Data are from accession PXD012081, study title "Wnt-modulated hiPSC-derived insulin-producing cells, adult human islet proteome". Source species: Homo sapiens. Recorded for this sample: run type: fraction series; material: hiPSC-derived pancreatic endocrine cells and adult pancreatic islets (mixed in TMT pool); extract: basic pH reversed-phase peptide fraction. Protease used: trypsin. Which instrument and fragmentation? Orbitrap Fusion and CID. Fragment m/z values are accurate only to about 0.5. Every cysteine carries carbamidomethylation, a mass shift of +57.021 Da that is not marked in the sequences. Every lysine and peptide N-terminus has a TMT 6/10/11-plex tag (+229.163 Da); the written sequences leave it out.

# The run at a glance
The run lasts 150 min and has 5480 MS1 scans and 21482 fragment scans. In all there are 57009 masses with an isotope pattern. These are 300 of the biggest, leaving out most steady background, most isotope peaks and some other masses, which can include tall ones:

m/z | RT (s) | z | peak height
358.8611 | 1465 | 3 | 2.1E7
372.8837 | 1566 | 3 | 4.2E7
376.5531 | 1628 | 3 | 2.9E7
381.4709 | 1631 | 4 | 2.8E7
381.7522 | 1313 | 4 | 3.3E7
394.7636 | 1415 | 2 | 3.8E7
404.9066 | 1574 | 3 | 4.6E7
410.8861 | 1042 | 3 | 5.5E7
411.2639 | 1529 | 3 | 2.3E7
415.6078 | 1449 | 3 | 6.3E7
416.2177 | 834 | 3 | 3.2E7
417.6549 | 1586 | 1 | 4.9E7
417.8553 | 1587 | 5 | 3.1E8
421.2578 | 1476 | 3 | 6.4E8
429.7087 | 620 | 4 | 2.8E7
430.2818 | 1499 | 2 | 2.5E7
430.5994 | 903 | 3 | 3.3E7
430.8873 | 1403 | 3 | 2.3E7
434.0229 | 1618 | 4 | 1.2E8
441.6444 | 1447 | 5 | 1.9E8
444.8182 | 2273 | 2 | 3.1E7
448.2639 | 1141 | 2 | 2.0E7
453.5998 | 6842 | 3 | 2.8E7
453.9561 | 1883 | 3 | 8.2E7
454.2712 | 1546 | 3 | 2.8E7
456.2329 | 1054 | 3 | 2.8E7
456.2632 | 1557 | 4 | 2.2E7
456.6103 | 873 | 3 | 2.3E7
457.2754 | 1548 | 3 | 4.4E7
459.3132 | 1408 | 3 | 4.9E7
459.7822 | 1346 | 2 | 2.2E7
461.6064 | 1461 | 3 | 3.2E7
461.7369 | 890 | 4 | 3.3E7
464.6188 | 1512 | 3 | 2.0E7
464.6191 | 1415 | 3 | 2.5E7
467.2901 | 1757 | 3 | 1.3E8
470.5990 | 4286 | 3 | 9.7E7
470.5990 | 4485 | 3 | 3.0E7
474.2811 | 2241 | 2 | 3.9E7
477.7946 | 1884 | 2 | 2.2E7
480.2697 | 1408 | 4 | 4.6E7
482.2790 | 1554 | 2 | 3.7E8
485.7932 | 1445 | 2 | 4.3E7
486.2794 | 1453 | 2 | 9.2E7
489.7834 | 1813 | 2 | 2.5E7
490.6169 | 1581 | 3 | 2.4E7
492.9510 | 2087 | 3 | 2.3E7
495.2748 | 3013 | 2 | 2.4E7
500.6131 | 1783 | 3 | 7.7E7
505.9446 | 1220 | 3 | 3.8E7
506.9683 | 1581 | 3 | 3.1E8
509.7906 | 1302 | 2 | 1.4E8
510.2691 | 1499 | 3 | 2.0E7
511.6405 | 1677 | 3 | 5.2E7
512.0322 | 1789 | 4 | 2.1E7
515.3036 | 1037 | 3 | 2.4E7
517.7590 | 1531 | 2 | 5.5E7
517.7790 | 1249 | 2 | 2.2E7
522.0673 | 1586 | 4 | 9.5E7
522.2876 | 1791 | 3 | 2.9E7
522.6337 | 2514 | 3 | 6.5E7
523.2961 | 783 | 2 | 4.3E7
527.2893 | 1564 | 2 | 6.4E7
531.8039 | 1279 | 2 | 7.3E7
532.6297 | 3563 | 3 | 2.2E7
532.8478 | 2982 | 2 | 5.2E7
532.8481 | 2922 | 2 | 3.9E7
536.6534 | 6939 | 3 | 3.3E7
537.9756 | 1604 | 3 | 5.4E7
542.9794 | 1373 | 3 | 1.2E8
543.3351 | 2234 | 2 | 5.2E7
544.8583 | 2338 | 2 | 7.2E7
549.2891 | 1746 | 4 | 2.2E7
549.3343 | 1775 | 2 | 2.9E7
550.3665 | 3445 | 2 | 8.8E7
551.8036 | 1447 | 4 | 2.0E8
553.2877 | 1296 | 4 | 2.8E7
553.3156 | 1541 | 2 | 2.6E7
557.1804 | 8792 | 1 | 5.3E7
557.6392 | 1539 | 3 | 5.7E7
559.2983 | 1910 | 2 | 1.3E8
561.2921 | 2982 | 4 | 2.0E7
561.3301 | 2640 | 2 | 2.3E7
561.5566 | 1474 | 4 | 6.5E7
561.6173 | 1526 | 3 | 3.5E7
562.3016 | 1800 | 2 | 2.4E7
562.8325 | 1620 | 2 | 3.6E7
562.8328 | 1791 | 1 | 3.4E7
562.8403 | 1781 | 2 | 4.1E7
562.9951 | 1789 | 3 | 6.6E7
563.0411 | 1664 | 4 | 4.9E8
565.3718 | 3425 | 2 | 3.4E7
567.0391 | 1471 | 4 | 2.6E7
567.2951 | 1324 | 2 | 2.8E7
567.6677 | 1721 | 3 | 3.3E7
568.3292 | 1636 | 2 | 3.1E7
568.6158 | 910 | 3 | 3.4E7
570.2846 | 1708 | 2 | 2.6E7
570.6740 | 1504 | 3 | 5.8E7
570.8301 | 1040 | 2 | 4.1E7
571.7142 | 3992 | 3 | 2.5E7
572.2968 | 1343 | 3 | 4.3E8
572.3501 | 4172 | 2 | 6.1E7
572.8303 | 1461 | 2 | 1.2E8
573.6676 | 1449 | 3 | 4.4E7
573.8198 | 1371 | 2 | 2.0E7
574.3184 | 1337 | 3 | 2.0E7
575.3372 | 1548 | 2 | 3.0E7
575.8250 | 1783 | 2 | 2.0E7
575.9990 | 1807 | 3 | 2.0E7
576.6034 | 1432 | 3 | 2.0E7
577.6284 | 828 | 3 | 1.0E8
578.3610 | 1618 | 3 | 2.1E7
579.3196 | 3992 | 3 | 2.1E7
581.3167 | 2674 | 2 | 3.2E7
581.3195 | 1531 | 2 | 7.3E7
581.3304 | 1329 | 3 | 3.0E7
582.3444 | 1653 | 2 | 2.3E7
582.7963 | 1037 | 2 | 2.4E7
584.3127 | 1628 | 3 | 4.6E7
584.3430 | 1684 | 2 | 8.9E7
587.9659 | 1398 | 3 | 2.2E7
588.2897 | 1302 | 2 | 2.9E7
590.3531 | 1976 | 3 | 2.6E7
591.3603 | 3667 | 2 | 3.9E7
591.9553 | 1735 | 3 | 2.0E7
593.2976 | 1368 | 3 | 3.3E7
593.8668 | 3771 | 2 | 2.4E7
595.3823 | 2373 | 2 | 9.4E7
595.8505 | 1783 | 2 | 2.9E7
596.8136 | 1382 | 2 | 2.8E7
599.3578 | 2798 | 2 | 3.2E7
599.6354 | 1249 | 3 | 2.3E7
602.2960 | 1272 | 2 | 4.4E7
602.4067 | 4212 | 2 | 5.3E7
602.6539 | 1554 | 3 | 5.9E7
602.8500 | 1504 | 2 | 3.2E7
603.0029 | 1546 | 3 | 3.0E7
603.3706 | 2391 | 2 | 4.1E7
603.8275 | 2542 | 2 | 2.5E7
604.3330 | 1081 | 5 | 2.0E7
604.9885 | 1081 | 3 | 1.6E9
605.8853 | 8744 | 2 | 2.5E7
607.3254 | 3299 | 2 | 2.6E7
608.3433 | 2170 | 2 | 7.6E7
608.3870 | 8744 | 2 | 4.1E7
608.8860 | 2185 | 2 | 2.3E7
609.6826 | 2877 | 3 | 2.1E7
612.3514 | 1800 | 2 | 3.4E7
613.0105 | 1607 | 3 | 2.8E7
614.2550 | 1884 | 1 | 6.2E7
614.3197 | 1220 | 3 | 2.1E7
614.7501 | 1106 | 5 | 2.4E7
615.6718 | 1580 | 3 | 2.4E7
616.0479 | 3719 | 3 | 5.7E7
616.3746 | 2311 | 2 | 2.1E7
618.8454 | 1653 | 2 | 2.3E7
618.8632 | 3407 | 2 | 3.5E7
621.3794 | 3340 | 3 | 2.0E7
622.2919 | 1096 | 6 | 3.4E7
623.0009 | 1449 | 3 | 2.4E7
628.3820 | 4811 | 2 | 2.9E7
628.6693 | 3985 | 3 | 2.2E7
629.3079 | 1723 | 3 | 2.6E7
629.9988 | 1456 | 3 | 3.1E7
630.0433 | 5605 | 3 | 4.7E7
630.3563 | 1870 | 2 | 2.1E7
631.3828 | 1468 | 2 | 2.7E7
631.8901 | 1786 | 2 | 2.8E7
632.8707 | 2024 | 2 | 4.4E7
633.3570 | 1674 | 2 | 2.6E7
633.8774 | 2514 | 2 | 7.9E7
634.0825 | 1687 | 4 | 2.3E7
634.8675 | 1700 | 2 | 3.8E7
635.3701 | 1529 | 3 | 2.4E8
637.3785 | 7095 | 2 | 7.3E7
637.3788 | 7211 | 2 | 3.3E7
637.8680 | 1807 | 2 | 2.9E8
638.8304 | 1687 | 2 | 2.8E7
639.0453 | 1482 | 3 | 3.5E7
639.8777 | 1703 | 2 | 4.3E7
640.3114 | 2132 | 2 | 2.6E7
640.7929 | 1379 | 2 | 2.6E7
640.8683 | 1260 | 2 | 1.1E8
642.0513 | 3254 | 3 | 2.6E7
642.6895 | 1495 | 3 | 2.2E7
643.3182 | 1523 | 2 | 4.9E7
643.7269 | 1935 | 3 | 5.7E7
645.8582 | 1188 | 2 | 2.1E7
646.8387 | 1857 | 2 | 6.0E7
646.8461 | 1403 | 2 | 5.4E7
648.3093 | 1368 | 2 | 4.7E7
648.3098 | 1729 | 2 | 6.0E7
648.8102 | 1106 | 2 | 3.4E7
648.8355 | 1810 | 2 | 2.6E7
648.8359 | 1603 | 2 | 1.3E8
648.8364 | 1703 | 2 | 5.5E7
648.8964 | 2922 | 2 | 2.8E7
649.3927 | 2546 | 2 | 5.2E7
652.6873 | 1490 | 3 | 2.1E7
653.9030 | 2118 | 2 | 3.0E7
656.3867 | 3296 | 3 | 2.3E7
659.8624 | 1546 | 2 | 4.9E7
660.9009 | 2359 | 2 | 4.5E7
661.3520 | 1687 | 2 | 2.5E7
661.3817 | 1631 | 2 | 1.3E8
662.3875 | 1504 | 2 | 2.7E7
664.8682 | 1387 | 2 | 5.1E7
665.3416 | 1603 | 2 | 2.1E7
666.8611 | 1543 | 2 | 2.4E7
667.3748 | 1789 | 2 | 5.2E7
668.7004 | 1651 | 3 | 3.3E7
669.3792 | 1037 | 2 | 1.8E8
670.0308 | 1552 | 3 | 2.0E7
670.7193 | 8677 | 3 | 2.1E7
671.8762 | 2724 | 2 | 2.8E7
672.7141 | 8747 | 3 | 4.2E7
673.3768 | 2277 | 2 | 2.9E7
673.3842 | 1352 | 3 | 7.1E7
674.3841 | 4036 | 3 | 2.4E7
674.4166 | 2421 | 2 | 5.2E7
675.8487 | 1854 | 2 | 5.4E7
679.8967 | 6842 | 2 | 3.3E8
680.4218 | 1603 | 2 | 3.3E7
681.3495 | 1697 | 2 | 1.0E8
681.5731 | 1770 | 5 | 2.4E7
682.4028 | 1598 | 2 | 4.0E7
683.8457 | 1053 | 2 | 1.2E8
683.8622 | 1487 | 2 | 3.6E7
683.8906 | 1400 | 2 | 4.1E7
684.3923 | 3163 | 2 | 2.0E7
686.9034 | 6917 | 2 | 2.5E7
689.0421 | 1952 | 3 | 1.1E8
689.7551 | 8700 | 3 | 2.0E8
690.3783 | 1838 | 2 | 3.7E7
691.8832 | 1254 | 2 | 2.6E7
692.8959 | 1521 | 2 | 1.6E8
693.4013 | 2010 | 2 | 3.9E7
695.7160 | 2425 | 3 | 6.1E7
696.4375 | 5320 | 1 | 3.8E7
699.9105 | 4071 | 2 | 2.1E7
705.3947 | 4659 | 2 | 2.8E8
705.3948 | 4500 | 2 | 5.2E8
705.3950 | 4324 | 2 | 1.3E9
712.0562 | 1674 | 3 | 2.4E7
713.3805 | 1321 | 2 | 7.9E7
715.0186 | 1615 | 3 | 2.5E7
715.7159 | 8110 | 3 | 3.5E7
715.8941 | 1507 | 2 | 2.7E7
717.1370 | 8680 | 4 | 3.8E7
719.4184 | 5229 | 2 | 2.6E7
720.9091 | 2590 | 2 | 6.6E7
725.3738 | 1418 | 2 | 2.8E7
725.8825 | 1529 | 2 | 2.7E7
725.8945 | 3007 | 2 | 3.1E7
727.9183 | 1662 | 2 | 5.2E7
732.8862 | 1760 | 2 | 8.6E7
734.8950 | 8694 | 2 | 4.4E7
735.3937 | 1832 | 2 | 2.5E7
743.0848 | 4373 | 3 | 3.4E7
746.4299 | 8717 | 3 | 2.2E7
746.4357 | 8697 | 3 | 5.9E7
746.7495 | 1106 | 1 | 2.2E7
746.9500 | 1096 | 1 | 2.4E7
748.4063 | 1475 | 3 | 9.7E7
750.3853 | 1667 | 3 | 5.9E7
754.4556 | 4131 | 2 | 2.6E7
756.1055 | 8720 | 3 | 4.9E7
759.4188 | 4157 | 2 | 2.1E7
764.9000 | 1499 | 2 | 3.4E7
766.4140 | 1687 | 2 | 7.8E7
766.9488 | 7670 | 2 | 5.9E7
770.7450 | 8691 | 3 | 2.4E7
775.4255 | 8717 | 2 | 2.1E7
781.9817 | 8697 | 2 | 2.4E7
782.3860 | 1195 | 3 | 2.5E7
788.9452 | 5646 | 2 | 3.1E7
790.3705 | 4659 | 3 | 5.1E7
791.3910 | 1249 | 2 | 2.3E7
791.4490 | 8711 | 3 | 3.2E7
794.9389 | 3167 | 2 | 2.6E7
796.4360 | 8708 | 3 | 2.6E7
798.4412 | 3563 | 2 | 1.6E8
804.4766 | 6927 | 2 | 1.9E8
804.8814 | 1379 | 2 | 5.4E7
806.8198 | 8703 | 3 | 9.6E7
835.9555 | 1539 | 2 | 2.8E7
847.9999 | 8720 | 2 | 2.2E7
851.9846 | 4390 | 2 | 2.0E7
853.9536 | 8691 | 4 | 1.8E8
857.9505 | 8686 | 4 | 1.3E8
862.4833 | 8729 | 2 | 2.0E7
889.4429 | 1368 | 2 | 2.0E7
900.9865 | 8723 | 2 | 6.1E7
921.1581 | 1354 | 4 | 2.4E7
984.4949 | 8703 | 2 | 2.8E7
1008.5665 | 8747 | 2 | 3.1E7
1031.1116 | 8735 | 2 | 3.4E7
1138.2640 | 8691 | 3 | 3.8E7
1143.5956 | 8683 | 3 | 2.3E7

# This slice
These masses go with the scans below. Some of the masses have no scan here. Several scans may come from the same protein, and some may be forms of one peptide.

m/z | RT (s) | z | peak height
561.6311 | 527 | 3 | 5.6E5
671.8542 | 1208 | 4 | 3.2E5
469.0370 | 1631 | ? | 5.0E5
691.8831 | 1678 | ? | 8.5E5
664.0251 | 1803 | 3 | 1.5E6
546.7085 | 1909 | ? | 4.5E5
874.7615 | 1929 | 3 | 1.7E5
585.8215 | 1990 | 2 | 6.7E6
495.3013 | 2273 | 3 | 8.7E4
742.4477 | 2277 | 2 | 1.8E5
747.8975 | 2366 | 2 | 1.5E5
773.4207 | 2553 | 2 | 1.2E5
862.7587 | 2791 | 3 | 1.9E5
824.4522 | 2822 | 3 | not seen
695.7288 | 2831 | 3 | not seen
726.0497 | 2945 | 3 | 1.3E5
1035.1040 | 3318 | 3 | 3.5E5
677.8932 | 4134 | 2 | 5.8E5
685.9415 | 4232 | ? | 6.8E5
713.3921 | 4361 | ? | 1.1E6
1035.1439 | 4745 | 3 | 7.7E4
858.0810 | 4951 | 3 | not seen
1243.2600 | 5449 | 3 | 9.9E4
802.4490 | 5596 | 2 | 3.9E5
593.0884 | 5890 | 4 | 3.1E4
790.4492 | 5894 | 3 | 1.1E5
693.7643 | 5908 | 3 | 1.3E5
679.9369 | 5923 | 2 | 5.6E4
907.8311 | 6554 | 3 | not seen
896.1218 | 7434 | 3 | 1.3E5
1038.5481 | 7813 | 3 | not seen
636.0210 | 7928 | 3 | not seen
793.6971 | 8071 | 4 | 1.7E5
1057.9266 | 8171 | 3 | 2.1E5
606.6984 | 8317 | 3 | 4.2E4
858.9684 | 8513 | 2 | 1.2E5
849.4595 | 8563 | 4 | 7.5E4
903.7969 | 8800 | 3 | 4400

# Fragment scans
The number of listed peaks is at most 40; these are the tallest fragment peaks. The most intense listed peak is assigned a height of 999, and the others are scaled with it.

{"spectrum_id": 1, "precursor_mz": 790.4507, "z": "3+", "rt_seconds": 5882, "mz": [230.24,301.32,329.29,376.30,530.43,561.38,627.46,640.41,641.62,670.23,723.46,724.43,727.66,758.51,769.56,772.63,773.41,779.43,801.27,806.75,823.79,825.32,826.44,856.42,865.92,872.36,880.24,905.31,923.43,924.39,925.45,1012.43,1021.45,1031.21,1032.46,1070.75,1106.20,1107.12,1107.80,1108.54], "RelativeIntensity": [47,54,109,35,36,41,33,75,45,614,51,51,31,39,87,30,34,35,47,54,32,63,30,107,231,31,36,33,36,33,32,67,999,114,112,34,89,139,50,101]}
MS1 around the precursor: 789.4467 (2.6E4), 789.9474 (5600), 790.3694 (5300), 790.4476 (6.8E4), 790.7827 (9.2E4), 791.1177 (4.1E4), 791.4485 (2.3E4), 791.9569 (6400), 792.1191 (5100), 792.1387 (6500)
Labelled peaks: 376.30 is y1 | 561.38 is y3 | 670.23 is y8 2+ | 727.66 is y9 2+ | 801.27 is y10 2+ | 865.92 is y11 2+ | 1021.45 is y14 2+ | 329.29 is b1 | 640.41 is b4 | 769.56 is b5 | 723.46 is b9 2+ | 856.42 is y11-H2O 2+ | 301.32 is a1
Interpretation: VPVDEFDGKVTYGQK (confident, 99%)
Source protein: ATP-dependent RNA helicase DDX1 (DDX1, Q92499)

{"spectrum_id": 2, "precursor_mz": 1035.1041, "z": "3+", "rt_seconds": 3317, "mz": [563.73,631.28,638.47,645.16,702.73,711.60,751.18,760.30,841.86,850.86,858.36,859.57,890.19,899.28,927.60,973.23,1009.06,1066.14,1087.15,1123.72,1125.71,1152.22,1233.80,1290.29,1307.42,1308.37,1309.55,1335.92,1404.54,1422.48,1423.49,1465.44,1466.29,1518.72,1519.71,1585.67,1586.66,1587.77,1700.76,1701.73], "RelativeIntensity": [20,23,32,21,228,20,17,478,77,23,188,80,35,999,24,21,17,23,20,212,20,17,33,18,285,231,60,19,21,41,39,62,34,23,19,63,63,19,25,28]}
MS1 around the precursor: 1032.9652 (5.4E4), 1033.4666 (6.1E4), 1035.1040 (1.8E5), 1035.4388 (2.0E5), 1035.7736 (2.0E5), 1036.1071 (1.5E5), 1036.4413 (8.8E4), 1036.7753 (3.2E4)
Labelled peaks: 638.47 is y6 | 858.36 is y8 | 973.23 is y9 | 1307.42 is y12 | 1422.48 is y13 | 1585.67 is y14 | 1700.76 is y15 | 850.86 is y15 2+ | 1125.71 is b10 | 1518.72 is b13 | 760.30 is b13 2+ | 899.28 is b15 2+ | 927.60 is b16 2+ | 1066.14 is b18 2+ | 1123.72 is b19 2+ | 1233.80 is b21 2+ | 1465.44 is b26 2+ | 1404.54 is y13-H2O | 702.73 is b12 2+ or y13-H2O 2+ | 1308.37 is y12 isotope | 1423.49 is y13 isotope | 1519.71 is b13 isotope | 1586.66 is y14 isotope | 1701.73 is y15 isotope
Interpretation: RGAYGGGYGGYDDYN(deam)GYNDGYGFGSDR (confident, 98%)
Source protein: Heterogeneous nuclear ribonucleoprotein H (HNRNPH1, P31943)

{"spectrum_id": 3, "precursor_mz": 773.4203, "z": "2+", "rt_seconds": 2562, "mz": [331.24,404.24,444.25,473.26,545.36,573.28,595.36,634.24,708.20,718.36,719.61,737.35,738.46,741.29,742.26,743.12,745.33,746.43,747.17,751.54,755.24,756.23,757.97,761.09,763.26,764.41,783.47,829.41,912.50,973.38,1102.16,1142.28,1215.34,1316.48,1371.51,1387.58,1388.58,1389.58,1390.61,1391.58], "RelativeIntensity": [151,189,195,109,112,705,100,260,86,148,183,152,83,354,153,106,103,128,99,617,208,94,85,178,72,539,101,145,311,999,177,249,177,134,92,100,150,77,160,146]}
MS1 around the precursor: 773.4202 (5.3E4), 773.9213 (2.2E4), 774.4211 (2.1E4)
Labelled peaks: 404.24 is y4 | 634.24 is y6 | 763.26 is y7 | 973.38 is y9 | 1215.34 is y11 | 331.24 is b1 | 444.25 is b2 | 573.28 is b3 | 783.47 is b5 | 912.50 is b6 | 1371.51 is b11 | 745.33 is y7-H2O | 545.36 is a3 | 764.41 is p-H2O 2+
Interpretation: TLEPLETEGATR (confident, 99%)
Source protein: Histone deacetylase 7 (HDAC7, Q8WUI4)

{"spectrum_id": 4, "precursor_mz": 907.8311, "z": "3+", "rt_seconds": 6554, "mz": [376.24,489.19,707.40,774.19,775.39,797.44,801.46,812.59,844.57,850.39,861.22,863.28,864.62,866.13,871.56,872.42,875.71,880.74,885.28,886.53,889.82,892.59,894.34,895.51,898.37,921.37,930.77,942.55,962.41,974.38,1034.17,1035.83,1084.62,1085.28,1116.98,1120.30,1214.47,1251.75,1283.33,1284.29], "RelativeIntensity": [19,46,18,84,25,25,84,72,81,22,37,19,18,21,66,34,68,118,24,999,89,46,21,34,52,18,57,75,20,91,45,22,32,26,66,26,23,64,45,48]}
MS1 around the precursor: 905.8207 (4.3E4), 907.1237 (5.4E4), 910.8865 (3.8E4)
Labelled peaks: 861.22 is y5 | 962.41 is y6 | 1120.30 is y8 | 844.57 is y11 2+ | 974.38 is y13 2+ | 1116.98 is y16 2+ | 489.19 is b3 | 774.19 is b6 | 1034.17 is b8 | 801.46 is b11 2+ | 880.74 is b13 2+ | 930.77 is b14 2+ | 1035.83 is b16 2+
Interpretation: SGDLGDMEPLKGTTPLM(ox)QK (probable, 90%)
Source protein: a variant or close relative of Catenin delta-1 (CTNND1, O60716)

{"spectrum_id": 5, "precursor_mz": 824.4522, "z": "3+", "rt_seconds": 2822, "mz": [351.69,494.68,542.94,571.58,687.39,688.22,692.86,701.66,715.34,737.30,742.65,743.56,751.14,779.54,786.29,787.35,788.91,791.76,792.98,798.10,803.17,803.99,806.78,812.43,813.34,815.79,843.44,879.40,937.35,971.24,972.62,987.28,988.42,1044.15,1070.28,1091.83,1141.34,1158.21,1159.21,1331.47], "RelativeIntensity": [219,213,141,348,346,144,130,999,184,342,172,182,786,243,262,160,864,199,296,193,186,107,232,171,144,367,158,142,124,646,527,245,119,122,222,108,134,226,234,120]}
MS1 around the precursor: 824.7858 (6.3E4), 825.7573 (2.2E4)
Labelled peaks: 715.34 is y7 | 786.29 is y8 | 971.24 is y10 | 1070.28 is y11 | 742.65 is y15 2+ | 351.69 is b2 2+ | 987.28 is b6 | 542.94 is b7 2+ | 1141.34 is b8 | 571.58 is b8 2+ | 701.66 is b10 2+ | 751.14 is b11 2+ | 779.54 is b12 2+ | 843.44 is b13 2+ | 1044.15 is b18 2+ | 1091.83 is b19-NH3 2+ or b19-H2O 2+ | 787.35 is y8 isotope | 988.42 is b6 isotope
Interpretation: KN(deam)GNGGPGPYVGQAGTATLPR (probable, 90%) or KNGN(deam)GGPGPYVGQAGTATLPR (unlikely, 5%)
Positional isomers that this scan does not fully resolve.
Source protein: Catenin delta-1 (CTNND1, O60716)

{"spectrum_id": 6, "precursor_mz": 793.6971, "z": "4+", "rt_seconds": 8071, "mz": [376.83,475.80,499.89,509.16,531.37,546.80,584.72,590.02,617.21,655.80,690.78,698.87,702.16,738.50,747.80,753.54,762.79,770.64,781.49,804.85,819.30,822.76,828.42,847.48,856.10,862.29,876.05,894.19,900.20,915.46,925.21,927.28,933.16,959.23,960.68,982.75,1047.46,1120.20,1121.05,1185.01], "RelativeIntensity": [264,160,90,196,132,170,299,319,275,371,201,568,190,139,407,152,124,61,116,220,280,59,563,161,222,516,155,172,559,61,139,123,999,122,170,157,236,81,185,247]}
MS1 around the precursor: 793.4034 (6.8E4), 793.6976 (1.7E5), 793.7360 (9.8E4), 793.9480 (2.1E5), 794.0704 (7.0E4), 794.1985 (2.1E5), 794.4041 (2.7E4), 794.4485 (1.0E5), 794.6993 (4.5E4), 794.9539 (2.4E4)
Labelled peaks: 475.80 is y2 | 690.78 is y4 | 804.85 is y5 | 762.79 is b10 2+ | 819.30 is b11 2+ | 546.80 is b11 3+ | 982.75 is b14 2+ | 655.80 is b14 3+ | 1047.46 is b15 2+ | 698.87 is b15 3+ | 1121.05 is b16 2+ | 747.80 is b16 3+ | 1185.01 is b17 2+ | 828.42 is b18 3+ | 862.29 is b19 3+ | 900.20 is b20 3+ | 925.21 is b13 2+ or y20 3+
Interpretation: LGIQTDDKGHIIVDEFQNTNVK (confident, 98%)
Source protein: Glutathione reductase, mitochondrial (GSR, P00390)

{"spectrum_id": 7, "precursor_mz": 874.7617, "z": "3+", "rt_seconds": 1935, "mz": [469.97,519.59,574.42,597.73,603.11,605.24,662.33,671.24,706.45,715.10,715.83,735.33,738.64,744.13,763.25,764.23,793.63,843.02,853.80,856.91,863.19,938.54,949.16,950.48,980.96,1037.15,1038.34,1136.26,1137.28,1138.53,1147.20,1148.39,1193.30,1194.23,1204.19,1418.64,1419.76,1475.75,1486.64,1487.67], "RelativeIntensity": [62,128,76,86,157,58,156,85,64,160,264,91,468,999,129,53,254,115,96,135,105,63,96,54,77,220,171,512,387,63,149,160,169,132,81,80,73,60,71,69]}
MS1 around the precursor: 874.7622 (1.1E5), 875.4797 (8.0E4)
Labelled peaks: 605.24 is y5 | 763.25 is y7 | 949.16 is y9 | 1147.20 is y11 | 1204.19 is y12 | 603.11 is y12 2+ | 715.10 is y14 2+ | 1486.64 is y15 | 744.13 is y15 2+ | 793.63 is y16 2+ | 843.02 is y17 2+ | 671.24 is b5 | 1037.15 is b9 | 1136.26 is b10 | 1193.30 is b11 | 1418.64 is b13 | 1475.75 is b14 | 738.64 is b14 2+ | 980.96 is b19 2+ | 863.19 is b7-H2O | 856.91 is b17-H2O 2+ | 764.23 is y7 isotope | 1038.34 is b9 isotope | 1137.28 is b10 isotope | 1194.23 is b11 isotope | 1419.76 is b13 isotope | 1487.67 is y15 isotope
Interpretation: TGP(ox)P(ox)GPP(ox)GVVGPQGPTGETGPM(ox)GER (unlikely, 25%) or TGP(ox)P(ox)GPP(ox)GVVGPQGPTGETGP(ox)MGER (unlikely, 5%)
Positional isomers that this scan does not fully resolve.
Source protein: Collagen alpha-1(V) chain (COL5A1, P20908), if the peptide is right

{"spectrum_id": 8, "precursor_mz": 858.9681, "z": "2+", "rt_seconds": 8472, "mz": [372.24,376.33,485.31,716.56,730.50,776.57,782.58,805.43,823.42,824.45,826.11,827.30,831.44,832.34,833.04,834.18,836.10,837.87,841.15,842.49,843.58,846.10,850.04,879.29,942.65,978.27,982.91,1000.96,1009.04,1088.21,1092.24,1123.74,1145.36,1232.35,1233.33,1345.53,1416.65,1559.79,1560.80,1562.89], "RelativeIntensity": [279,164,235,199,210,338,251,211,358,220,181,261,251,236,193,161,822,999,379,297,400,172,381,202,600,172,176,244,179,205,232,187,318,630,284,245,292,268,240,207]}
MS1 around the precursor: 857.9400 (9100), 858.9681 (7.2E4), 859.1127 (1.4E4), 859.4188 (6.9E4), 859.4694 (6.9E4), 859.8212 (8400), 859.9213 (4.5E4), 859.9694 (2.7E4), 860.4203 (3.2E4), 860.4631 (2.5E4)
Labelled peaks: 1088.21 is y9 | 1145.36 is y10 | 1232.35 is y11 | 1345.53 is y12 | 1416.65 is y13 | 372.24 is b2 | 485.31 is b3 | 879.29 is b7 | 978.27 is b8 | 1092.24 is b9 | 850.04 is p-H2O 2+ | 1233.33 is y11 isotope
Interpretation: AALSGSYVNFGVFR (confident, 99%)
Source protein: Exportin-7 (XPO7, Q9UIA9)

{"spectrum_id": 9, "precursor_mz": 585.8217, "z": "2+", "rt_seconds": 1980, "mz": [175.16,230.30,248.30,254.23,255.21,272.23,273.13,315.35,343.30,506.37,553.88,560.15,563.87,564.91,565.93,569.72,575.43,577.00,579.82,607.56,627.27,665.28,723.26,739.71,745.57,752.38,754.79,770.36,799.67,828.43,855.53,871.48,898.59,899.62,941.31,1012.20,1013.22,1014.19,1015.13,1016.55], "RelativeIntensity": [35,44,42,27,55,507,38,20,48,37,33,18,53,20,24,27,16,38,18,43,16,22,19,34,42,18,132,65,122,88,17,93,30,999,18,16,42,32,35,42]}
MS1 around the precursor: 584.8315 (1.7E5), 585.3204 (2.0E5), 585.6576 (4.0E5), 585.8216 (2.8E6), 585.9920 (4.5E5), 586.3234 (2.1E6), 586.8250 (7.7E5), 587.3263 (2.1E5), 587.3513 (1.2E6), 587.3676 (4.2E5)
Labelled peaks: 175.16 is y1 | 272.23 is y2 | 665.28 is y5 | 828.43 is y6 | 343.30 is b1 | 506.37 is b2 | 770.36 is b4 | 899.62 is b5 | 254.23 is y2-H2O | 255.21 is y2-NH3 | 315.35 is a1 | 871.48 is a5 | 577.00 is p-H2O 2+
Interpretation: LYTYEPR (confident, 99%)
Source protein: Anterior gradient protein 3 (AGR3, Q8TD06)

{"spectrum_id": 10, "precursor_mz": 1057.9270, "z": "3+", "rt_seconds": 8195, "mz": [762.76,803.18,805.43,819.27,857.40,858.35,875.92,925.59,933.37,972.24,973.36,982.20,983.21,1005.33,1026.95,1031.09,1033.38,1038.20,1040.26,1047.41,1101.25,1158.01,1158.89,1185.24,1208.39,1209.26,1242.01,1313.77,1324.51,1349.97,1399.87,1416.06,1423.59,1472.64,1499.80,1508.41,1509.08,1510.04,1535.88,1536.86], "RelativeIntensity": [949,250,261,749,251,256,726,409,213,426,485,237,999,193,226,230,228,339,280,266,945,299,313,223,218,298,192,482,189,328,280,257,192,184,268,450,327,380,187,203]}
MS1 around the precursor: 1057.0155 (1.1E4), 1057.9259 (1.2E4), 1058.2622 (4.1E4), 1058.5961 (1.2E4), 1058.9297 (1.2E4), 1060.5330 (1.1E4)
The same neutral mass as scan 6, at another charge, but 2 min later. Recurring here: scan 6's b10 2+, b11 2+ and b15 2+.
Labelled peaks: 1535.88 is y11 | 1158.01 is y16 2+ | 857.40 is b6 | 762.76 is b10 2+ | 819.27 is b11 2+ | 875.92 is b12 2+ | 1047.41 is b15 2+ | 1242.01 is b18 2+ | 1038.20 is b15-H2O 2+ | 1536.86 is y11 isotope
Interpretation: LGIQTDDKGHIIVDEFQNTNVK (probable, 90%)
Source protein: Glutathione reductase, mitochondrial (GSR, P00390)

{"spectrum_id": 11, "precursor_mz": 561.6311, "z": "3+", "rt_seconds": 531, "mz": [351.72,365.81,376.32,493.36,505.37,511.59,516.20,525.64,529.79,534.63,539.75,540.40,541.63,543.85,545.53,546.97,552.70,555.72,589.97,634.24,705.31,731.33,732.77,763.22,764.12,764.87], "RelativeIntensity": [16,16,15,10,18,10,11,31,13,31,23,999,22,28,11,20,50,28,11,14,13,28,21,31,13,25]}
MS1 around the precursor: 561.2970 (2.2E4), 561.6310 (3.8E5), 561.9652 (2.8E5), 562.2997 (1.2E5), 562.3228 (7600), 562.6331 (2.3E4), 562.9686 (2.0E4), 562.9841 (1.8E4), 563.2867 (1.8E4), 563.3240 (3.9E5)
Labelled peaks: 555.72 is p-H2O 3+
Interpretation: TRNEM(ox)TAEEK (probable, 90%)
Source protein: FACT complex subunit SPT16 (SUPT16H, Q9Y5B9)

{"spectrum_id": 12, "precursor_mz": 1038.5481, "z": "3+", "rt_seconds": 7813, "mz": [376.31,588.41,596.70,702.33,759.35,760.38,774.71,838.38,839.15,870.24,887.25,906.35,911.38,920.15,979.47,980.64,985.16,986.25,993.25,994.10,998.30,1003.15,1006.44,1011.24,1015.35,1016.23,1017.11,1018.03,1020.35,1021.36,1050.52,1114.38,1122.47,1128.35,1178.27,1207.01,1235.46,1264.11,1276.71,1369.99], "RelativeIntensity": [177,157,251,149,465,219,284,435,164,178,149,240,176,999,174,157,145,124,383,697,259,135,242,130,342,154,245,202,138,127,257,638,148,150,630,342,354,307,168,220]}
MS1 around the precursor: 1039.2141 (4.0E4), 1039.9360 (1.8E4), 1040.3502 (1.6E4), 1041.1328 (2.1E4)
Labelled peaks: 376.31 is y1 | 588.41 is y3 | 702.33 is y5 | 759.35 is y6 | 887.25 is y7 | 1015.35 is y8 | 1128.35 is y9 | 596.70 is b6 2+ | 838.38 is b10 2+ | 920.15 is b11 2+ | 993.25 is b12 2+ | 1050.52 is b13 2+ | 1114.38 is b14 2+ | 1178.27 is b15 2+ | 1207.01 is b16 2+ | 1235.46 is b17 2+ | 1264.11 is b18 2+ | 1369.99 is b20 2+ | 774.71 is b9 2+ or y12-H2O 2+ | 911.38 is b11-NH3 2+ or b11-H2O 2+ | 760.38 is y6 isotope | 1016.23 is y8 isotope
Interpretation: TKIDCDNLEQYFIQQGGGPDK (confident, 99%)
Source protein: ATP-dependent RNA helicase DDX1 (DDX1, Q92499)

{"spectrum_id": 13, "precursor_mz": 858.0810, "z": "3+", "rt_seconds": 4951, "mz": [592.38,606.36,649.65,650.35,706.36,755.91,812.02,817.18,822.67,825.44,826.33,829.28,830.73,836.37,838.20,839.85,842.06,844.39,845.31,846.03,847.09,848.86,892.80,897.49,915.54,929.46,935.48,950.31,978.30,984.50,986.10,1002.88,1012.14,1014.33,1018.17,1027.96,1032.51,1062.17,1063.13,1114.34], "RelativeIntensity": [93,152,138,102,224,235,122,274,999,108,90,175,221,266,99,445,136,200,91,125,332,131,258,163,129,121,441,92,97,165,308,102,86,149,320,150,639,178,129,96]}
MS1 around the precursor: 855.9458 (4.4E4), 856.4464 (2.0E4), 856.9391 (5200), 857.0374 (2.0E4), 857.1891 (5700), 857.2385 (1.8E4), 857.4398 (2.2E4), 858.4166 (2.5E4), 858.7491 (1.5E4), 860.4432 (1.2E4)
Labelled peaks: 915.54 is y8 | 592.38 is b9 2+ | 706.36 is b11 2+ | 755.91 is b12 2+ | 897.49 is y8-H2O
Interpretation: DPGMSQSHNDLVFLEQPEGSR (confident, 99%)
Source protein: C2 domain-containing protein 2 (C2CD2, Q9Y426)

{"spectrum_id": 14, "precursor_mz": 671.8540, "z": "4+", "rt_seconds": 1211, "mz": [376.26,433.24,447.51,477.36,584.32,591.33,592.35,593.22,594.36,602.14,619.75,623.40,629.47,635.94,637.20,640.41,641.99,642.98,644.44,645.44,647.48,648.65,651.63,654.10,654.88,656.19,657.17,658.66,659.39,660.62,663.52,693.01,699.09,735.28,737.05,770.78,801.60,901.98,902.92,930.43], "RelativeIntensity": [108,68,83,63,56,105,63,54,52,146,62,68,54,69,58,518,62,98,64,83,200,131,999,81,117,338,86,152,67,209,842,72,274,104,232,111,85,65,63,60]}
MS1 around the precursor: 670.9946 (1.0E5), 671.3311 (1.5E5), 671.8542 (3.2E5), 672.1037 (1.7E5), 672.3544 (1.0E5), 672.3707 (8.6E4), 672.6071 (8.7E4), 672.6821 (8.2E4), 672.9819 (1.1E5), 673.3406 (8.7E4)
Labelled peaks: 376.26 is y1 | 477.36 is y2 | 591.33 is y3 | 735.28 is y5 | 629.47 is y14 3+ | 801.60 is b9 2+ | 901.98 is b11 2+
Interpretation: KPDREEIQM(ox)SNM(ox)GSNTK (probable, 95%)
Source protein: Catenin delta-1 (CTNND1, O60716)

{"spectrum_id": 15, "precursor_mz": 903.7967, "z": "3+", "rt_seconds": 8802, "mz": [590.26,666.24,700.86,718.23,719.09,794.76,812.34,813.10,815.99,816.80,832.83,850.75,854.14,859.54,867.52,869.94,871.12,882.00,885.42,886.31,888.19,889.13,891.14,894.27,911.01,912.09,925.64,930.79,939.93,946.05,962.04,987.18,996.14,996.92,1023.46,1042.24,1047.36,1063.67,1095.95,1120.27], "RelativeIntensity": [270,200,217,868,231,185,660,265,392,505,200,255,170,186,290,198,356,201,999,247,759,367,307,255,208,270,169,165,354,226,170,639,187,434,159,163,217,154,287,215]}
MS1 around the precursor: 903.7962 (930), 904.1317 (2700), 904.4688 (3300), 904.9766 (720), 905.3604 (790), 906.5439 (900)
Labelled peaks: 590.26 is y5 | 718.23 is y6 | 888.19 is y8 | 987.18 is y9 | 885.42 is b7 | 812.34 is b13 2+ | 939.93 is b16 2+ | 1095.95 is b19 2+ | 719.09 is y6 isotope | 886.31 is b7 isotope | 889.13 is y8 isotope
Interpretation: LLGDASVSFTENCVVGIQANTER (probable, 90%)
Source protein: Fumarate hydratase, mitochondrial (FH, P07954)

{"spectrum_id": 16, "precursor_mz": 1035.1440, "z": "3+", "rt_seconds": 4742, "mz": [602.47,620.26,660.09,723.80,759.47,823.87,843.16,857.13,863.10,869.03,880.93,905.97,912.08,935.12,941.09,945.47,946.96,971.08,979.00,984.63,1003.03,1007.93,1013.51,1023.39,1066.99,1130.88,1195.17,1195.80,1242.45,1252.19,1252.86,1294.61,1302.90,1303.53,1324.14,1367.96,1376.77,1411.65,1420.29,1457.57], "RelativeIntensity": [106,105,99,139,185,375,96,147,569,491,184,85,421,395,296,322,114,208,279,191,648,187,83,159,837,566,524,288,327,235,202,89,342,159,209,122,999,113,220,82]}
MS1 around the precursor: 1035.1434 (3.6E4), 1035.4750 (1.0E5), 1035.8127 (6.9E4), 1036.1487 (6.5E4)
Labelled peaks: 843.16 is y7 | 1457.57 is y13 | 1242.45 is y20 2+ | 1324.14 is y21 2+ | 620.26 is b4 | 660.09 is b8 2+ | 723.80 is b9 2+ | 759.47 is b10 2+ | 823.87 is b11 2+ | 880.93 is b12 2+ | 945.47 is b13 2+ | 1003.03 is b14 2+ | 1066.99 is b16 2+ | 1130.88 is b17 2+ | 1195.80 is b18 2+ | 1252.86 is b19 2+ | 1302.90 is b20 2+ | 1376.77 is b21 2+ | 1420.29 is b22 2+ | 602.47 is b7 2+ or b4-H2O | 1294.61 is b20-NH3 2+ or b20-H2O 2+ | 1411.65 is b22-NH3 2+ or b22-H2O 2+
Interpretation: AGVYPEKDQAENEDGAQENTFSMD (confident, 99%)
Source protein: Dynamin-2 (DNM2, P50570)

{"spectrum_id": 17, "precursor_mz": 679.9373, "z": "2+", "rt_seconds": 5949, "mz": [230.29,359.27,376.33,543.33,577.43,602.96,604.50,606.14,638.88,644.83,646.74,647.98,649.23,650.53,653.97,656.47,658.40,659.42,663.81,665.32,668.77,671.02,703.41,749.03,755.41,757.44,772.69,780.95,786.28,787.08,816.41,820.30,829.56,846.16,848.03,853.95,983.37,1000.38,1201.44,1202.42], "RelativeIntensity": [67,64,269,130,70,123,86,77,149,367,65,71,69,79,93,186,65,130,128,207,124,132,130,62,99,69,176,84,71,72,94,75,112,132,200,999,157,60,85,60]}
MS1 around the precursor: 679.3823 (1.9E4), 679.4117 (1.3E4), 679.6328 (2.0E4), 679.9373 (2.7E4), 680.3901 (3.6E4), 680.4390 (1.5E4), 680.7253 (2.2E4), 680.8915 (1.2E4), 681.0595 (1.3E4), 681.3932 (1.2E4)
Labelled peaks: 376.33 is y1 | 604.50 is y3 | 703.41 is y4 | 816.41 is y5 | 543.33 is b3 | 656.47 is b4 | 755.41 is b5 | 671.02 is p-H2O 2+
Interpretation: EALIVIDK (confident, 99%)
Source protein: Transcription factor AP-2 gamma (TFAP2C, Q92754)

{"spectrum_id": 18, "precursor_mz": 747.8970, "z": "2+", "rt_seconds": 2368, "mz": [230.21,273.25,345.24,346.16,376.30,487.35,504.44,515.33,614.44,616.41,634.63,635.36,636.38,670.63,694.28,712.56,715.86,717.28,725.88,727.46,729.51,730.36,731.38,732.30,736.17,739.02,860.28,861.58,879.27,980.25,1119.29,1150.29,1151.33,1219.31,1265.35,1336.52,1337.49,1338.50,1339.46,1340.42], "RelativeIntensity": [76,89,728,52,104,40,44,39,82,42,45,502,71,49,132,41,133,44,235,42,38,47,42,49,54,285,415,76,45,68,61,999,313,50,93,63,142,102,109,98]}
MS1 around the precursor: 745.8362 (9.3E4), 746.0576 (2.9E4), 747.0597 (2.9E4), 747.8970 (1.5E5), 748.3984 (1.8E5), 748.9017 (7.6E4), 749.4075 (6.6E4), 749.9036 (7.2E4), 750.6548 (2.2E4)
Labelled peaks: 376.30 is y1 | 504.44 is y2 | 635.36 is y3 | 879.27 is y5 | 980.25 is y6 | 1150.29 is y8 | 345.24 is b1 | 515.33 is b3 | 616.41 is b4 | 860.28 is b6 | 1119.29 is b8 | 732.30 is y4-H2O | 717.28 is a5 | 739.02 is p-H2O 2+ | 636.38 is y3 isotope | 1151.33 is y8 isotope
Interpretation: N(deam)GLTEDMQK (confident, 98%)
Source protein: Uncharacterized protein CXorf38 (CXorf38, Q8TB03)

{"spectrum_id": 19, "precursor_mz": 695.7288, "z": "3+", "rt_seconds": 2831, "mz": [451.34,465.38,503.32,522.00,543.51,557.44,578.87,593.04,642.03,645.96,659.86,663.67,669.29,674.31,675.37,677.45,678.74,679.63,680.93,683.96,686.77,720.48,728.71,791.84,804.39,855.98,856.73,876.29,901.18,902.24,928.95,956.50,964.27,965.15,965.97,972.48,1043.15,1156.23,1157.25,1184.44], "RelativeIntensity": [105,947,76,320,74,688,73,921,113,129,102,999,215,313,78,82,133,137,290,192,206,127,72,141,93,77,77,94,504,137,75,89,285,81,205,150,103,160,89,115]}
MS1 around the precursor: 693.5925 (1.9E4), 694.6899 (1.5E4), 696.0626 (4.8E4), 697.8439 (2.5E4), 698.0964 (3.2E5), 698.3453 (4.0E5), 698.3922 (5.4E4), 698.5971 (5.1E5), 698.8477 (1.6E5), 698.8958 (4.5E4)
Labelled peaks: 804.39 is y7 | 901.18 is y8 | 451.34 is y8 2+ | 972.48 is y9 | 1043.15 is y10 | 522.00 is y10 2+ | 1156.23 is y11 | 578.87 is y11 2+ | 465.38 is b4 2+ | 557.44 is b6 2+ | 1184.44 is b7 | 593.04 is b7 2+ | 791.84 is b11 2+ | 856.73 is b12 2+ | 902.24 is y8 isotope | 1157.25 is y11 isotope
Interpretation: KNLDLAAPTAEEAQR (confident, 99%)
Source protein: 1-phosphatidylinositol 4,5-bisphosphate phosphodiesterase delta-3 (PLCD3, Q8N3E9)

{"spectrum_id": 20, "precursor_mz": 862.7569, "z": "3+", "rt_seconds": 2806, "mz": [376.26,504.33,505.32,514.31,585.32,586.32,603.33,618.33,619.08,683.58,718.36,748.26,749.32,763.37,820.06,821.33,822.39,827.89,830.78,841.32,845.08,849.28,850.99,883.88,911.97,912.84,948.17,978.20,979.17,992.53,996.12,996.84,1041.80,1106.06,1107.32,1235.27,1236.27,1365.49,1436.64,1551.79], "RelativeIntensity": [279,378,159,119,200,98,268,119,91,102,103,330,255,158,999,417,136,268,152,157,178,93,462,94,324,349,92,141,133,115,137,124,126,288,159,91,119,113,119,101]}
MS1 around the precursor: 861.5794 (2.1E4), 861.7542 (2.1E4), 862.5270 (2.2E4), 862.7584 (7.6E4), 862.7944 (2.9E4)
Labelled peaks: nothing assigned
Interpretation: no peptide assigned

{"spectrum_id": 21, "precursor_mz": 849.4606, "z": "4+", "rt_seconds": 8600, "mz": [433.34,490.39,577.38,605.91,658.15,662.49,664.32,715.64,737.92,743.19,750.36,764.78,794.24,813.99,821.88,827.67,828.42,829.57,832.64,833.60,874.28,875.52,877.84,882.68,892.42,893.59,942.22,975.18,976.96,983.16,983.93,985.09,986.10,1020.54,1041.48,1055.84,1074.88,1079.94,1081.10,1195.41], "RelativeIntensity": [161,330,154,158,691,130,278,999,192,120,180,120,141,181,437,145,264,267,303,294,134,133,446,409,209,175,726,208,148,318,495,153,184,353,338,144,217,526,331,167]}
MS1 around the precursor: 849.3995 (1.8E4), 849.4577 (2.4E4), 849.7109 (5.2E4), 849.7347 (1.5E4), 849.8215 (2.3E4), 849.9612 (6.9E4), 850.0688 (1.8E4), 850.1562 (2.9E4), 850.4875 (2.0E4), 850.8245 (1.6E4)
Labelled peaks: 794.24 is y7 | 658.15 is y9 2+ | 715.64 is y10 2+ | 821.88 is y12 2+ | 737.92 is y15 3+ | 882.68 is y19 3+ | 750.36 is b4 | 828.42 is b10 2+ | 877.84 is b11 2+ | 983.93 is b13 2+ | 1041.48 is b14 2+ or b21 3+
Interpretation: IEYDTFGELKVPN(deam)DKYYGAQTVR (possible, 60%)
Source protein: Fumarate hydratase, mitochondrial (FH, P07954), if the peptide is right

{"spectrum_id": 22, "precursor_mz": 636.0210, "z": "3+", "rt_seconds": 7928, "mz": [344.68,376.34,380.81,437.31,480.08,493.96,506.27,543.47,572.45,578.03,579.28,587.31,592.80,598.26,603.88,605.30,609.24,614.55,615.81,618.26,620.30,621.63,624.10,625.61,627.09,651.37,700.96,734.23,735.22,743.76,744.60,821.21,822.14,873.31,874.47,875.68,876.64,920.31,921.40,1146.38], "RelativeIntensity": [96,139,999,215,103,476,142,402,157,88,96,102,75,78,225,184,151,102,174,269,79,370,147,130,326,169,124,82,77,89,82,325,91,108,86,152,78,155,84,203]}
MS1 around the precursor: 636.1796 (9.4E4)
Labelled peaks: 506.27 is y4 | 605.30 is y5 | 734.23 is y6 | 821.21 is y7 | 920.31 is y8 | 1146.38 is y10 | 380.81 is b4 2+ | 873.31 is b5 | 437.31 is b5 2+ | 493.96 is b6 2+ | 543.47 is b7 2+ | 651.37 is b9 2+ | 700.96 is b10 2+ | 627.09 is b3-H2O | 587.31 is b8 2+ or y5-H2O | 822.14 is y7 isotope | 921.40 is y8 isotope
Interpretation: RQMDIIVSEVSMIR (confident, 99%)
Source protein: DNA-directed RNA polymerase II subunit RPB2 (POLR2B, P30876)

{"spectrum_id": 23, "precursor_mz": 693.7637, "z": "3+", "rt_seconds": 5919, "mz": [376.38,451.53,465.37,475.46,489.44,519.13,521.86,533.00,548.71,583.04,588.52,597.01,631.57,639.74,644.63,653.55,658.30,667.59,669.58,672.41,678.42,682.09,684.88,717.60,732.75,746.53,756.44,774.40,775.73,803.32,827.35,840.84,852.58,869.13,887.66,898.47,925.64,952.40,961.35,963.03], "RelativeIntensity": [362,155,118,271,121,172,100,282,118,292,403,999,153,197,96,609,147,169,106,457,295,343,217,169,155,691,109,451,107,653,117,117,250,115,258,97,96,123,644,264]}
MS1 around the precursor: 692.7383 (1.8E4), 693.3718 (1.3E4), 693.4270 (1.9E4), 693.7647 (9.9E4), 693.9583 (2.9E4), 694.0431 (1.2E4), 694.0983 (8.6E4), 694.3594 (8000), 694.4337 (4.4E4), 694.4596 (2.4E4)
Labelled peaks: 376.38 is y1 | 475.46 is y2 | 588.52 is y3 | 717.60 is y4 | 774.40 is y5 | 887.66 is y6 | 869.13 is y11 2+ | 451.53 is b4 2+ | 533.00 is b5 2+ | 597.01 is b6 2+ | 653.55 is b7 2+ | 682.09 is b8 2+ | 746.53 is b9 2+ | 803.32 is b10 2+ | 852.58 is b11 2+ | 644.63 is b7-H2O 2+
Interpretation: LKSNYQLGELVK (confident, 99%)
Source protein: Exportin-7 (XPO7, Q9UIA9)

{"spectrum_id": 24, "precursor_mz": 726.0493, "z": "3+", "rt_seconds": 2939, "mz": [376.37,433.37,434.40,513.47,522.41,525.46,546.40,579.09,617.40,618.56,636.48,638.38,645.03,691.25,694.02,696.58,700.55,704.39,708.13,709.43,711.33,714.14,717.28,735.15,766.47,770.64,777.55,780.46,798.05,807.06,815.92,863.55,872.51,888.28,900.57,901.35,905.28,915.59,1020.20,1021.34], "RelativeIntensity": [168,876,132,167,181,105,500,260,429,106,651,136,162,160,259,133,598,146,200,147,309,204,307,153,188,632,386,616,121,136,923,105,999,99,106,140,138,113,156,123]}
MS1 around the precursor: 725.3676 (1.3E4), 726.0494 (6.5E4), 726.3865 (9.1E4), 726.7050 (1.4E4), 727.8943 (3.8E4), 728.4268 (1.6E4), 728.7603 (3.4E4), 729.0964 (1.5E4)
Labelled peaks: 376.37 is y1 | 433.37 is y2 | 546.40 is y3 | 617.40 is y4 | 777.55 is y5 | 525.46 is b3 | 638.38 is b4 | 522.41 is b8 2+ | 579.09 is b9 2+ | 636.48 is b10 2+ | 700.55 is b11 2+ | 780.46 is b12 2+ | 815.92 is b13 2+ | 872.51 is b14 2+ | 901.35 is b15 2+ | 513.47 is b8-H2O 2+ | 807.06 is b13-H2O 2+ | 863.55 is b14-H2O 2+ | 434.40 is y2 isotope | 618.56 is y4 isotope
Interpretation: TGHLCSTGLDQCALGK (confident, 99%)
Source protein: Isoform 2 of Pancreatic polypeptide prohormone (PPY, P01298-2)

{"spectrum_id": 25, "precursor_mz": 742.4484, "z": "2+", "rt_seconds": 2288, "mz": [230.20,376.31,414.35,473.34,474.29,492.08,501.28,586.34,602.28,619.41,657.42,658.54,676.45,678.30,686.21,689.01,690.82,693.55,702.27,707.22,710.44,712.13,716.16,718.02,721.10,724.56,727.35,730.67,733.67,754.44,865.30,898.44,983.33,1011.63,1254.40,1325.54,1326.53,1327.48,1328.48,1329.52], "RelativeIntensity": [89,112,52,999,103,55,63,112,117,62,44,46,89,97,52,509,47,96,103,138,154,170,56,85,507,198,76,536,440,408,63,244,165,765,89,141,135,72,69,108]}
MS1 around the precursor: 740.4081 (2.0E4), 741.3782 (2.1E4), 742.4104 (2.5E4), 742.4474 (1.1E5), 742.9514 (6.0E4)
Labelled peaks: 376.31 is y1 | 586.34 is y3 | 657.42 is y4 | 754.44 is y5 | 983.33 is y7 | 492.08 is y7 2+ | 414.35 is b2 | 501.28 is b3 | 602.28 is b4 | 898.44 is b7 | 1011.63 is b8 | 865.30 is y6-NH3 | 702.27 is a5 | 473.34 is y2 or a3 | 733.67 is p-H2O 2+
Interpretation: PSSTQPALPK (confident, 99%)
Source protein: NADH dehydrogenase [ubiquinone] iron-sulfur protein 7, mitochondrial (NDUFS7, O75251)

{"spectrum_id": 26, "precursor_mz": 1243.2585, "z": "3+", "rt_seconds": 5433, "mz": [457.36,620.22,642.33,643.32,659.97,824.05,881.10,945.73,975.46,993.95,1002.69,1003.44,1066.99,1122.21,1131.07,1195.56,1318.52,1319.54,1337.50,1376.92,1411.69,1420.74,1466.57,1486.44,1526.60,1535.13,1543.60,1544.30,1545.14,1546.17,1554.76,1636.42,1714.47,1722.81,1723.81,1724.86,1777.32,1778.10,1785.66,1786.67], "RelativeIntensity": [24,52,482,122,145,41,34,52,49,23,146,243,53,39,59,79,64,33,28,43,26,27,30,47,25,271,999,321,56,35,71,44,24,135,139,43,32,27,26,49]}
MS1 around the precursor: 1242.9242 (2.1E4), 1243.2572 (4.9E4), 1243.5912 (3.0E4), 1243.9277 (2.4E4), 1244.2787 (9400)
Labelled peaks: 642.33 is y5 | 975.46 is y8 | 1337.50 is y11 | 1466.57 is y12 | 1722.81 is y15 | 457.36 is b3 | 620.22 is b4 | 1318.52 is b8 | 659.97 is b8 2+ | 824.05 is b11 2+ | 881.10 is b12 2+ | 945.73 is b13 2+ | 1003.44 is b14 2+ | 1066.99 is b16 2+ | 1131.07 is b17 2+ | 1195.56 is b18 2+ | 1376.92 is b21 2+ | 1543.60 is b24 2+ | 993.95 is b14-H2O 2+ | 1535.13 is b24-NH3 2+ | 643.32 is y5 isotope | 1723.81 is y15 isotope
Interpretation: AGVYPEKDQAENEDGAQENTFSMDPQLER selected as M+1 (unlikely, 35%) or AGVYPEKDQAEN(deam)EDGAQENTFSMDPQLER (unlikely, 20%) or AGVYPEKDQAENEDGAQ(deam)ENTFSMDPQLER (unlikely, 20%) or AGVYPEKDQAENEDGAQEN(deam)TFSMDPQLER (unlikely, 5%)
Source protein: Dynamin-2 (DNM2, P50570)

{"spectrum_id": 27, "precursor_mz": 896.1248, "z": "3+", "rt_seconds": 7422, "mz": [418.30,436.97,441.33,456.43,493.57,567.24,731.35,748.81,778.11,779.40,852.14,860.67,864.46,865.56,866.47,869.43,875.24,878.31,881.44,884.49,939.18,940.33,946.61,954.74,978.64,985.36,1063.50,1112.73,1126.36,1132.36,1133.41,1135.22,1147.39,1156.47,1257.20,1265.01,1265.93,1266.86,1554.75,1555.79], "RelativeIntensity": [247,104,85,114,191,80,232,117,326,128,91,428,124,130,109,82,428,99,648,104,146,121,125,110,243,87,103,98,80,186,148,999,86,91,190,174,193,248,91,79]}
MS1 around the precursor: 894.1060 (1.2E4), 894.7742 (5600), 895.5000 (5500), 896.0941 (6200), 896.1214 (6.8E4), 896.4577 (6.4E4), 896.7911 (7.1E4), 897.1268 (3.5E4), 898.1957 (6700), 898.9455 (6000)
Labelled peaks: 779.40 is y5 | 939.18 is y6 | 1554.75 is y12 | 778.11 is y12 2+ | 436.97 is b6 2+ | 985.36 is b7 | 493.57 is b7 2+ | 1132.36 is b8 | 954.74 is b15 2+ | 1156.47 is b19 2+ | 731.35 is b11 2+ or a5 | 1133.41 is b8 isotope | 1555.79 is y12 isotope
Interpretation: TGAHYILFPCASSLCGCSVK (probable, 90%)
Source protein: Protein FAM234A (FAM234A, Q9H0X4)

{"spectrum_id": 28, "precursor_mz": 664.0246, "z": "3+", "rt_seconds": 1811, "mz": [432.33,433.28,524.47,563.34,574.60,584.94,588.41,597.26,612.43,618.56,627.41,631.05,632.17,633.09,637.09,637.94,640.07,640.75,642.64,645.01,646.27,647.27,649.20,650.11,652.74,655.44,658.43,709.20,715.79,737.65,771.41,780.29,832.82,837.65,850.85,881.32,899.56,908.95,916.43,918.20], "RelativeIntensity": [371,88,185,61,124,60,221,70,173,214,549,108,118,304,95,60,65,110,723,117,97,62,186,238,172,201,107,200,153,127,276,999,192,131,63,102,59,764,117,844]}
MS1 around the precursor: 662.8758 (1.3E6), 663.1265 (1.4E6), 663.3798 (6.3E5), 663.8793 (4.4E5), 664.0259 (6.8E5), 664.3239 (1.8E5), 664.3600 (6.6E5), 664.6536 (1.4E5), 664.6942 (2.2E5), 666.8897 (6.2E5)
Labelled peaks: 715.79 is y10 2+ | 780.29 is y11 2+ | 837.65 is y12 2+ | 432.33 is b2 | 524.47 is b5 2+ | 588.41 is b6 2+ | 645.01 is b7 2+ | 709.20 is b8 2+ | 737.65 is b9 2+ | 850.85 is b11 2+ | 908.95 is b12 2+ | 899.56 is b12-H2O 2+ | 658.43 is p-H2O 3+ | 433.28 is b2 isotope
Interpretation: SN(deam)EKEQLQGLNDR (probable, 85%) or SNEKEQ(deam)LQGLNDR (unlikely, 5%)
Positional isomers that this scan does not fully resolve.
Source protein: Neurofilament medium polypeptide (NEFM, P07197)

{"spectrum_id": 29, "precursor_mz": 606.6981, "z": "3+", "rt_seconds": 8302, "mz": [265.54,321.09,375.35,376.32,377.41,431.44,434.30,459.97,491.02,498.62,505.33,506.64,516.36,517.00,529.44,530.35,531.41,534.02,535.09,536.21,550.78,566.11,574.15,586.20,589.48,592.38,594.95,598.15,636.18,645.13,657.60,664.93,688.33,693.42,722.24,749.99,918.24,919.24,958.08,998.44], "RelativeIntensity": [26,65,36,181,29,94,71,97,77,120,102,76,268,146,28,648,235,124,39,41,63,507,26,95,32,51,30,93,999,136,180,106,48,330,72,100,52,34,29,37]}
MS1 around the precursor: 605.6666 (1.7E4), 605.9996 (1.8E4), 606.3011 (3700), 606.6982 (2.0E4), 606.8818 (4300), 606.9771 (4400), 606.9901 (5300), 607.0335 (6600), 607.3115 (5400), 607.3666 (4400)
Labelled peaks: 376.32 is y1 | 530.35 is y3 | 664.93 is y11 2+ | 459.97 is b6 2+ | 516.36 is b7 2+ | 566.11 is b8 2+ | 645.13 is b10 2+ | 693.42 is b11 2+ | 636.18 is b10-H2O 2+ | 377.41 is y1 isotope | 531.41 is y3 isotope
Interpretation: M(ox)LSEVLLVSAPGK (confident, 99%)
Source protein: Mevalonate kinase (MVK, Q03426)

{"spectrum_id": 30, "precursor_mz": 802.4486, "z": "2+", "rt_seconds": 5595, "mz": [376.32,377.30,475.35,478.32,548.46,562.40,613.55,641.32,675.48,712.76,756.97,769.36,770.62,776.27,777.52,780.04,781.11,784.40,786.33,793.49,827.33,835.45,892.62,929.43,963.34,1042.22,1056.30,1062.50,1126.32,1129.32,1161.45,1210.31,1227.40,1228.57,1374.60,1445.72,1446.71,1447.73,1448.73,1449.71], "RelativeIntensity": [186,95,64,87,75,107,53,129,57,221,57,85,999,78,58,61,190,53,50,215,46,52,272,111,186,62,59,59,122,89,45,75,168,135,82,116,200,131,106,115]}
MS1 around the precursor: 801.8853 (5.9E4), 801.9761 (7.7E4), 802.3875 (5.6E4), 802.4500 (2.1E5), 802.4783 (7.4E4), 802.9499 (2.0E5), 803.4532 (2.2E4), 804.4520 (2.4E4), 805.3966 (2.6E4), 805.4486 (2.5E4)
Labelled peaks: 376.32 is y1 | 475.35 is y2 | 562.40 is y3 | 675.48 is y4 | 835.45 is y5 | 892.62 is y6 | 963.34 is y7 | 1126.32 is y8 | 1227.40 is y9 | 478.32 is b2 | 641.32 is b3 | 769.36 is b5 | 929.43 is b6 | 1129.32 is b8 | 613.55 is a3 | 793.49 is p-H2O 2+
Interpretation: FTYAGCLSVK (confident, 99%)
Source protein: CCN family member 1 (CCN1, O00622)

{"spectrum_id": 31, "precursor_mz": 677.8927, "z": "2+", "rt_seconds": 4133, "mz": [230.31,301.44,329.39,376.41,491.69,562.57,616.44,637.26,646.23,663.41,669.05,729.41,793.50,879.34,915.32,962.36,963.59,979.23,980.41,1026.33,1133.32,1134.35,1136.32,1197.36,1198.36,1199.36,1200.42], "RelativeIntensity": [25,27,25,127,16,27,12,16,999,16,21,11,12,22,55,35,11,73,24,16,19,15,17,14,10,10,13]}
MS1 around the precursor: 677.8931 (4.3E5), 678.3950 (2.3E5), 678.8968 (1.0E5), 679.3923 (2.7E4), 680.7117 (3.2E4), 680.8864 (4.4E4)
Labelled peaks: 376.41 is y1 | 562.57 is y3 | 329.39 is b1 | 793.50 is b5 | 301.44 is a1 | 669.05 is p-H2O 2+
Interpretation: VM(ox)GFLADK (confident, 99%)
Source protein: Cleavage and polyadenylation specificity factor subunit 3 (CPSF3, Q9UKF6)

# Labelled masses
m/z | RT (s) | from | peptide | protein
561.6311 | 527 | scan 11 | TRNEM(ox)TAEEK | SUPT16H
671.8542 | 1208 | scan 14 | KPDREEIQM(ox)SNM(ox)GSNTK | CTNND1
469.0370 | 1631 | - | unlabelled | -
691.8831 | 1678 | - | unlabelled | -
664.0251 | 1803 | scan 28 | SN(deam)EKEQLQGLNDR (site uncertain) | NEFM
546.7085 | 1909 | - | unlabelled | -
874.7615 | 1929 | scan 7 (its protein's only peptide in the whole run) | TGP(ox)P(ox)GPP(ox)GVVGPQGPTGETGPM(ox)GER (only a guess) | COL5A1, if the peptide is right (rests on one peptide)
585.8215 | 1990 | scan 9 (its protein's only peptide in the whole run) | LYTYEPR | AGR3 (rests on one peptide)
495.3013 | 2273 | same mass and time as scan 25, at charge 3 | PSSTQPALPK | NDUFS7
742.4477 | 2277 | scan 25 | PSSTQPALPK | NDUFS7
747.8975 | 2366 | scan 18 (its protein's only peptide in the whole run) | N(deam)GLTEDMQK | CXorf38 (rests on one peptide)
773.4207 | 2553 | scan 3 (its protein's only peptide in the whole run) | TLEPLETEGATR | HDAC7 (rests on one peptide)
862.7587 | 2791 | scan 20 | unlabelled | -
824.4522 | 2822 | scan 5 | KN(deam)GNGGPGPYVGQAGTATLPR (site uncertain) | CTNND1
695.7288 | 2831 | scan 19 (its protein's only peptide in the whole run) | KNLDLAAPTAEEAQR | PLCD3 (rests on one peptide)
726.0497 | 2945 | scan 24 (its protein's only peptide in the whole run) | TGHLCSTGLDQCALGK | PPY (rests on one peptide)
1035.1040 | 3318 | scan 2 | RGAYGGGYGGYDDYN(deam)GYNDGYGFGSDR | HNRNPH1
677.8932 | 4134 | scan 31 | VM(ox)GFLADK | CPSF3
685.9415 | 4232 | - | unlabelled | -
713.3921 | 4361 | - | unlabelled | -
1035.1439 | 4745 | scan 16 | AGVYPEKDQAENEDGAQENTFSMD | DNM2
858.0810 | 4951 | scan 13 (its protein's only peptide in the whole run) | DPGMSQSHNDLVFLEQPEGSR | C2CD2 (rests on one peptide)
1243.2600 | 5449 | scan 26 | AGVYPEKDQAENEDGAQENTFSMDPQLER selected as M+1 (modification uncertain) | DNM2
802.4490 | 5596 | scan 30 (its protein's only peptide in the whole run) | FTYAGCLSVK | CCN1 (rests on one peptide)
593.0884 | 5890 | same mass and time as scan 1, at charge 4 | VPVDEFDGKVTYGQK | DDX1
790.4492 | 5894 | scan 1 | VPVDEFDGKVTYGQK | DDX1
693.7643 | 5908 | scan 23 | LKSNYQLGELVK | XPO7
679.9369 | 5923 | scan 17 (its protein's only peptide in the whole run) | EALIVIDK | TFAP2C (rests on one peptide)
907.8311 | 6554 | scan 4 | SGDLGDMEPLKGTTPLM(ox)QK | a variant or close relative of CTNND1
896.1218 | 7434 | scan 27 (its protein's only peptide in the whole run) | TGAHYILFPCASSLCGCSVK | FAM234A (rests on one peptide)
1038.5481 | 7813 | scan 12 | TKIDCDNLEQYFIQQGGGPDK | DDX1
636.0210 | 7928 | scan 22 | RQMDIIVSEVSMIR | POLR2B
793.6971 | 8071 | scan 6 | LGIQTDDKGHIIVDEFQNTNVK | GSR
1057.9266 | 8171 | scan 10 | LGIQTDDKGHIIVDEFQNTNVK | GSR
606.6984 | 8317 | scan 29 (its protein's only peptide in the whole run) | M(ox)LSEVLLVSAPGK | MVK (rests on one peptide)
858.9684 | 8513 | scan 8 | AALSGSYVNFGVFR | XPO7
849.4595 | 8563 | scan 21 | IEYDTFGELKVPN(deam)DKYYGAQTVR (uncertain) | FH, if the peptide is right
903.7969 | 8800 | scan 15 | LLGDASVSFTENCVVGIQANTER | FH

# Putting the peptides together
- Scans 1 and 12: 2 peptides of ATP-dependent RNA helicase DDX1 (DDX1, Q92499). These scans cover residues 515-535 and 679-693 of its 740 residues.
- Scans 4, 5 and 14: 3 peptides of Catenin delta-1 (CTNND1, O60716) or of its close relatives.
- Scans 8 and 23: 2 peptides of Exportin-7 (XPO7, Q9UIA9). These scans cover residues 337-348 and 841-854 of its 1087 residues.
- Scans 16 and 26: 2 peptides of Dynamin-2 (DNM2, P50570). These scans cover residues 623-651 of its 870 residues.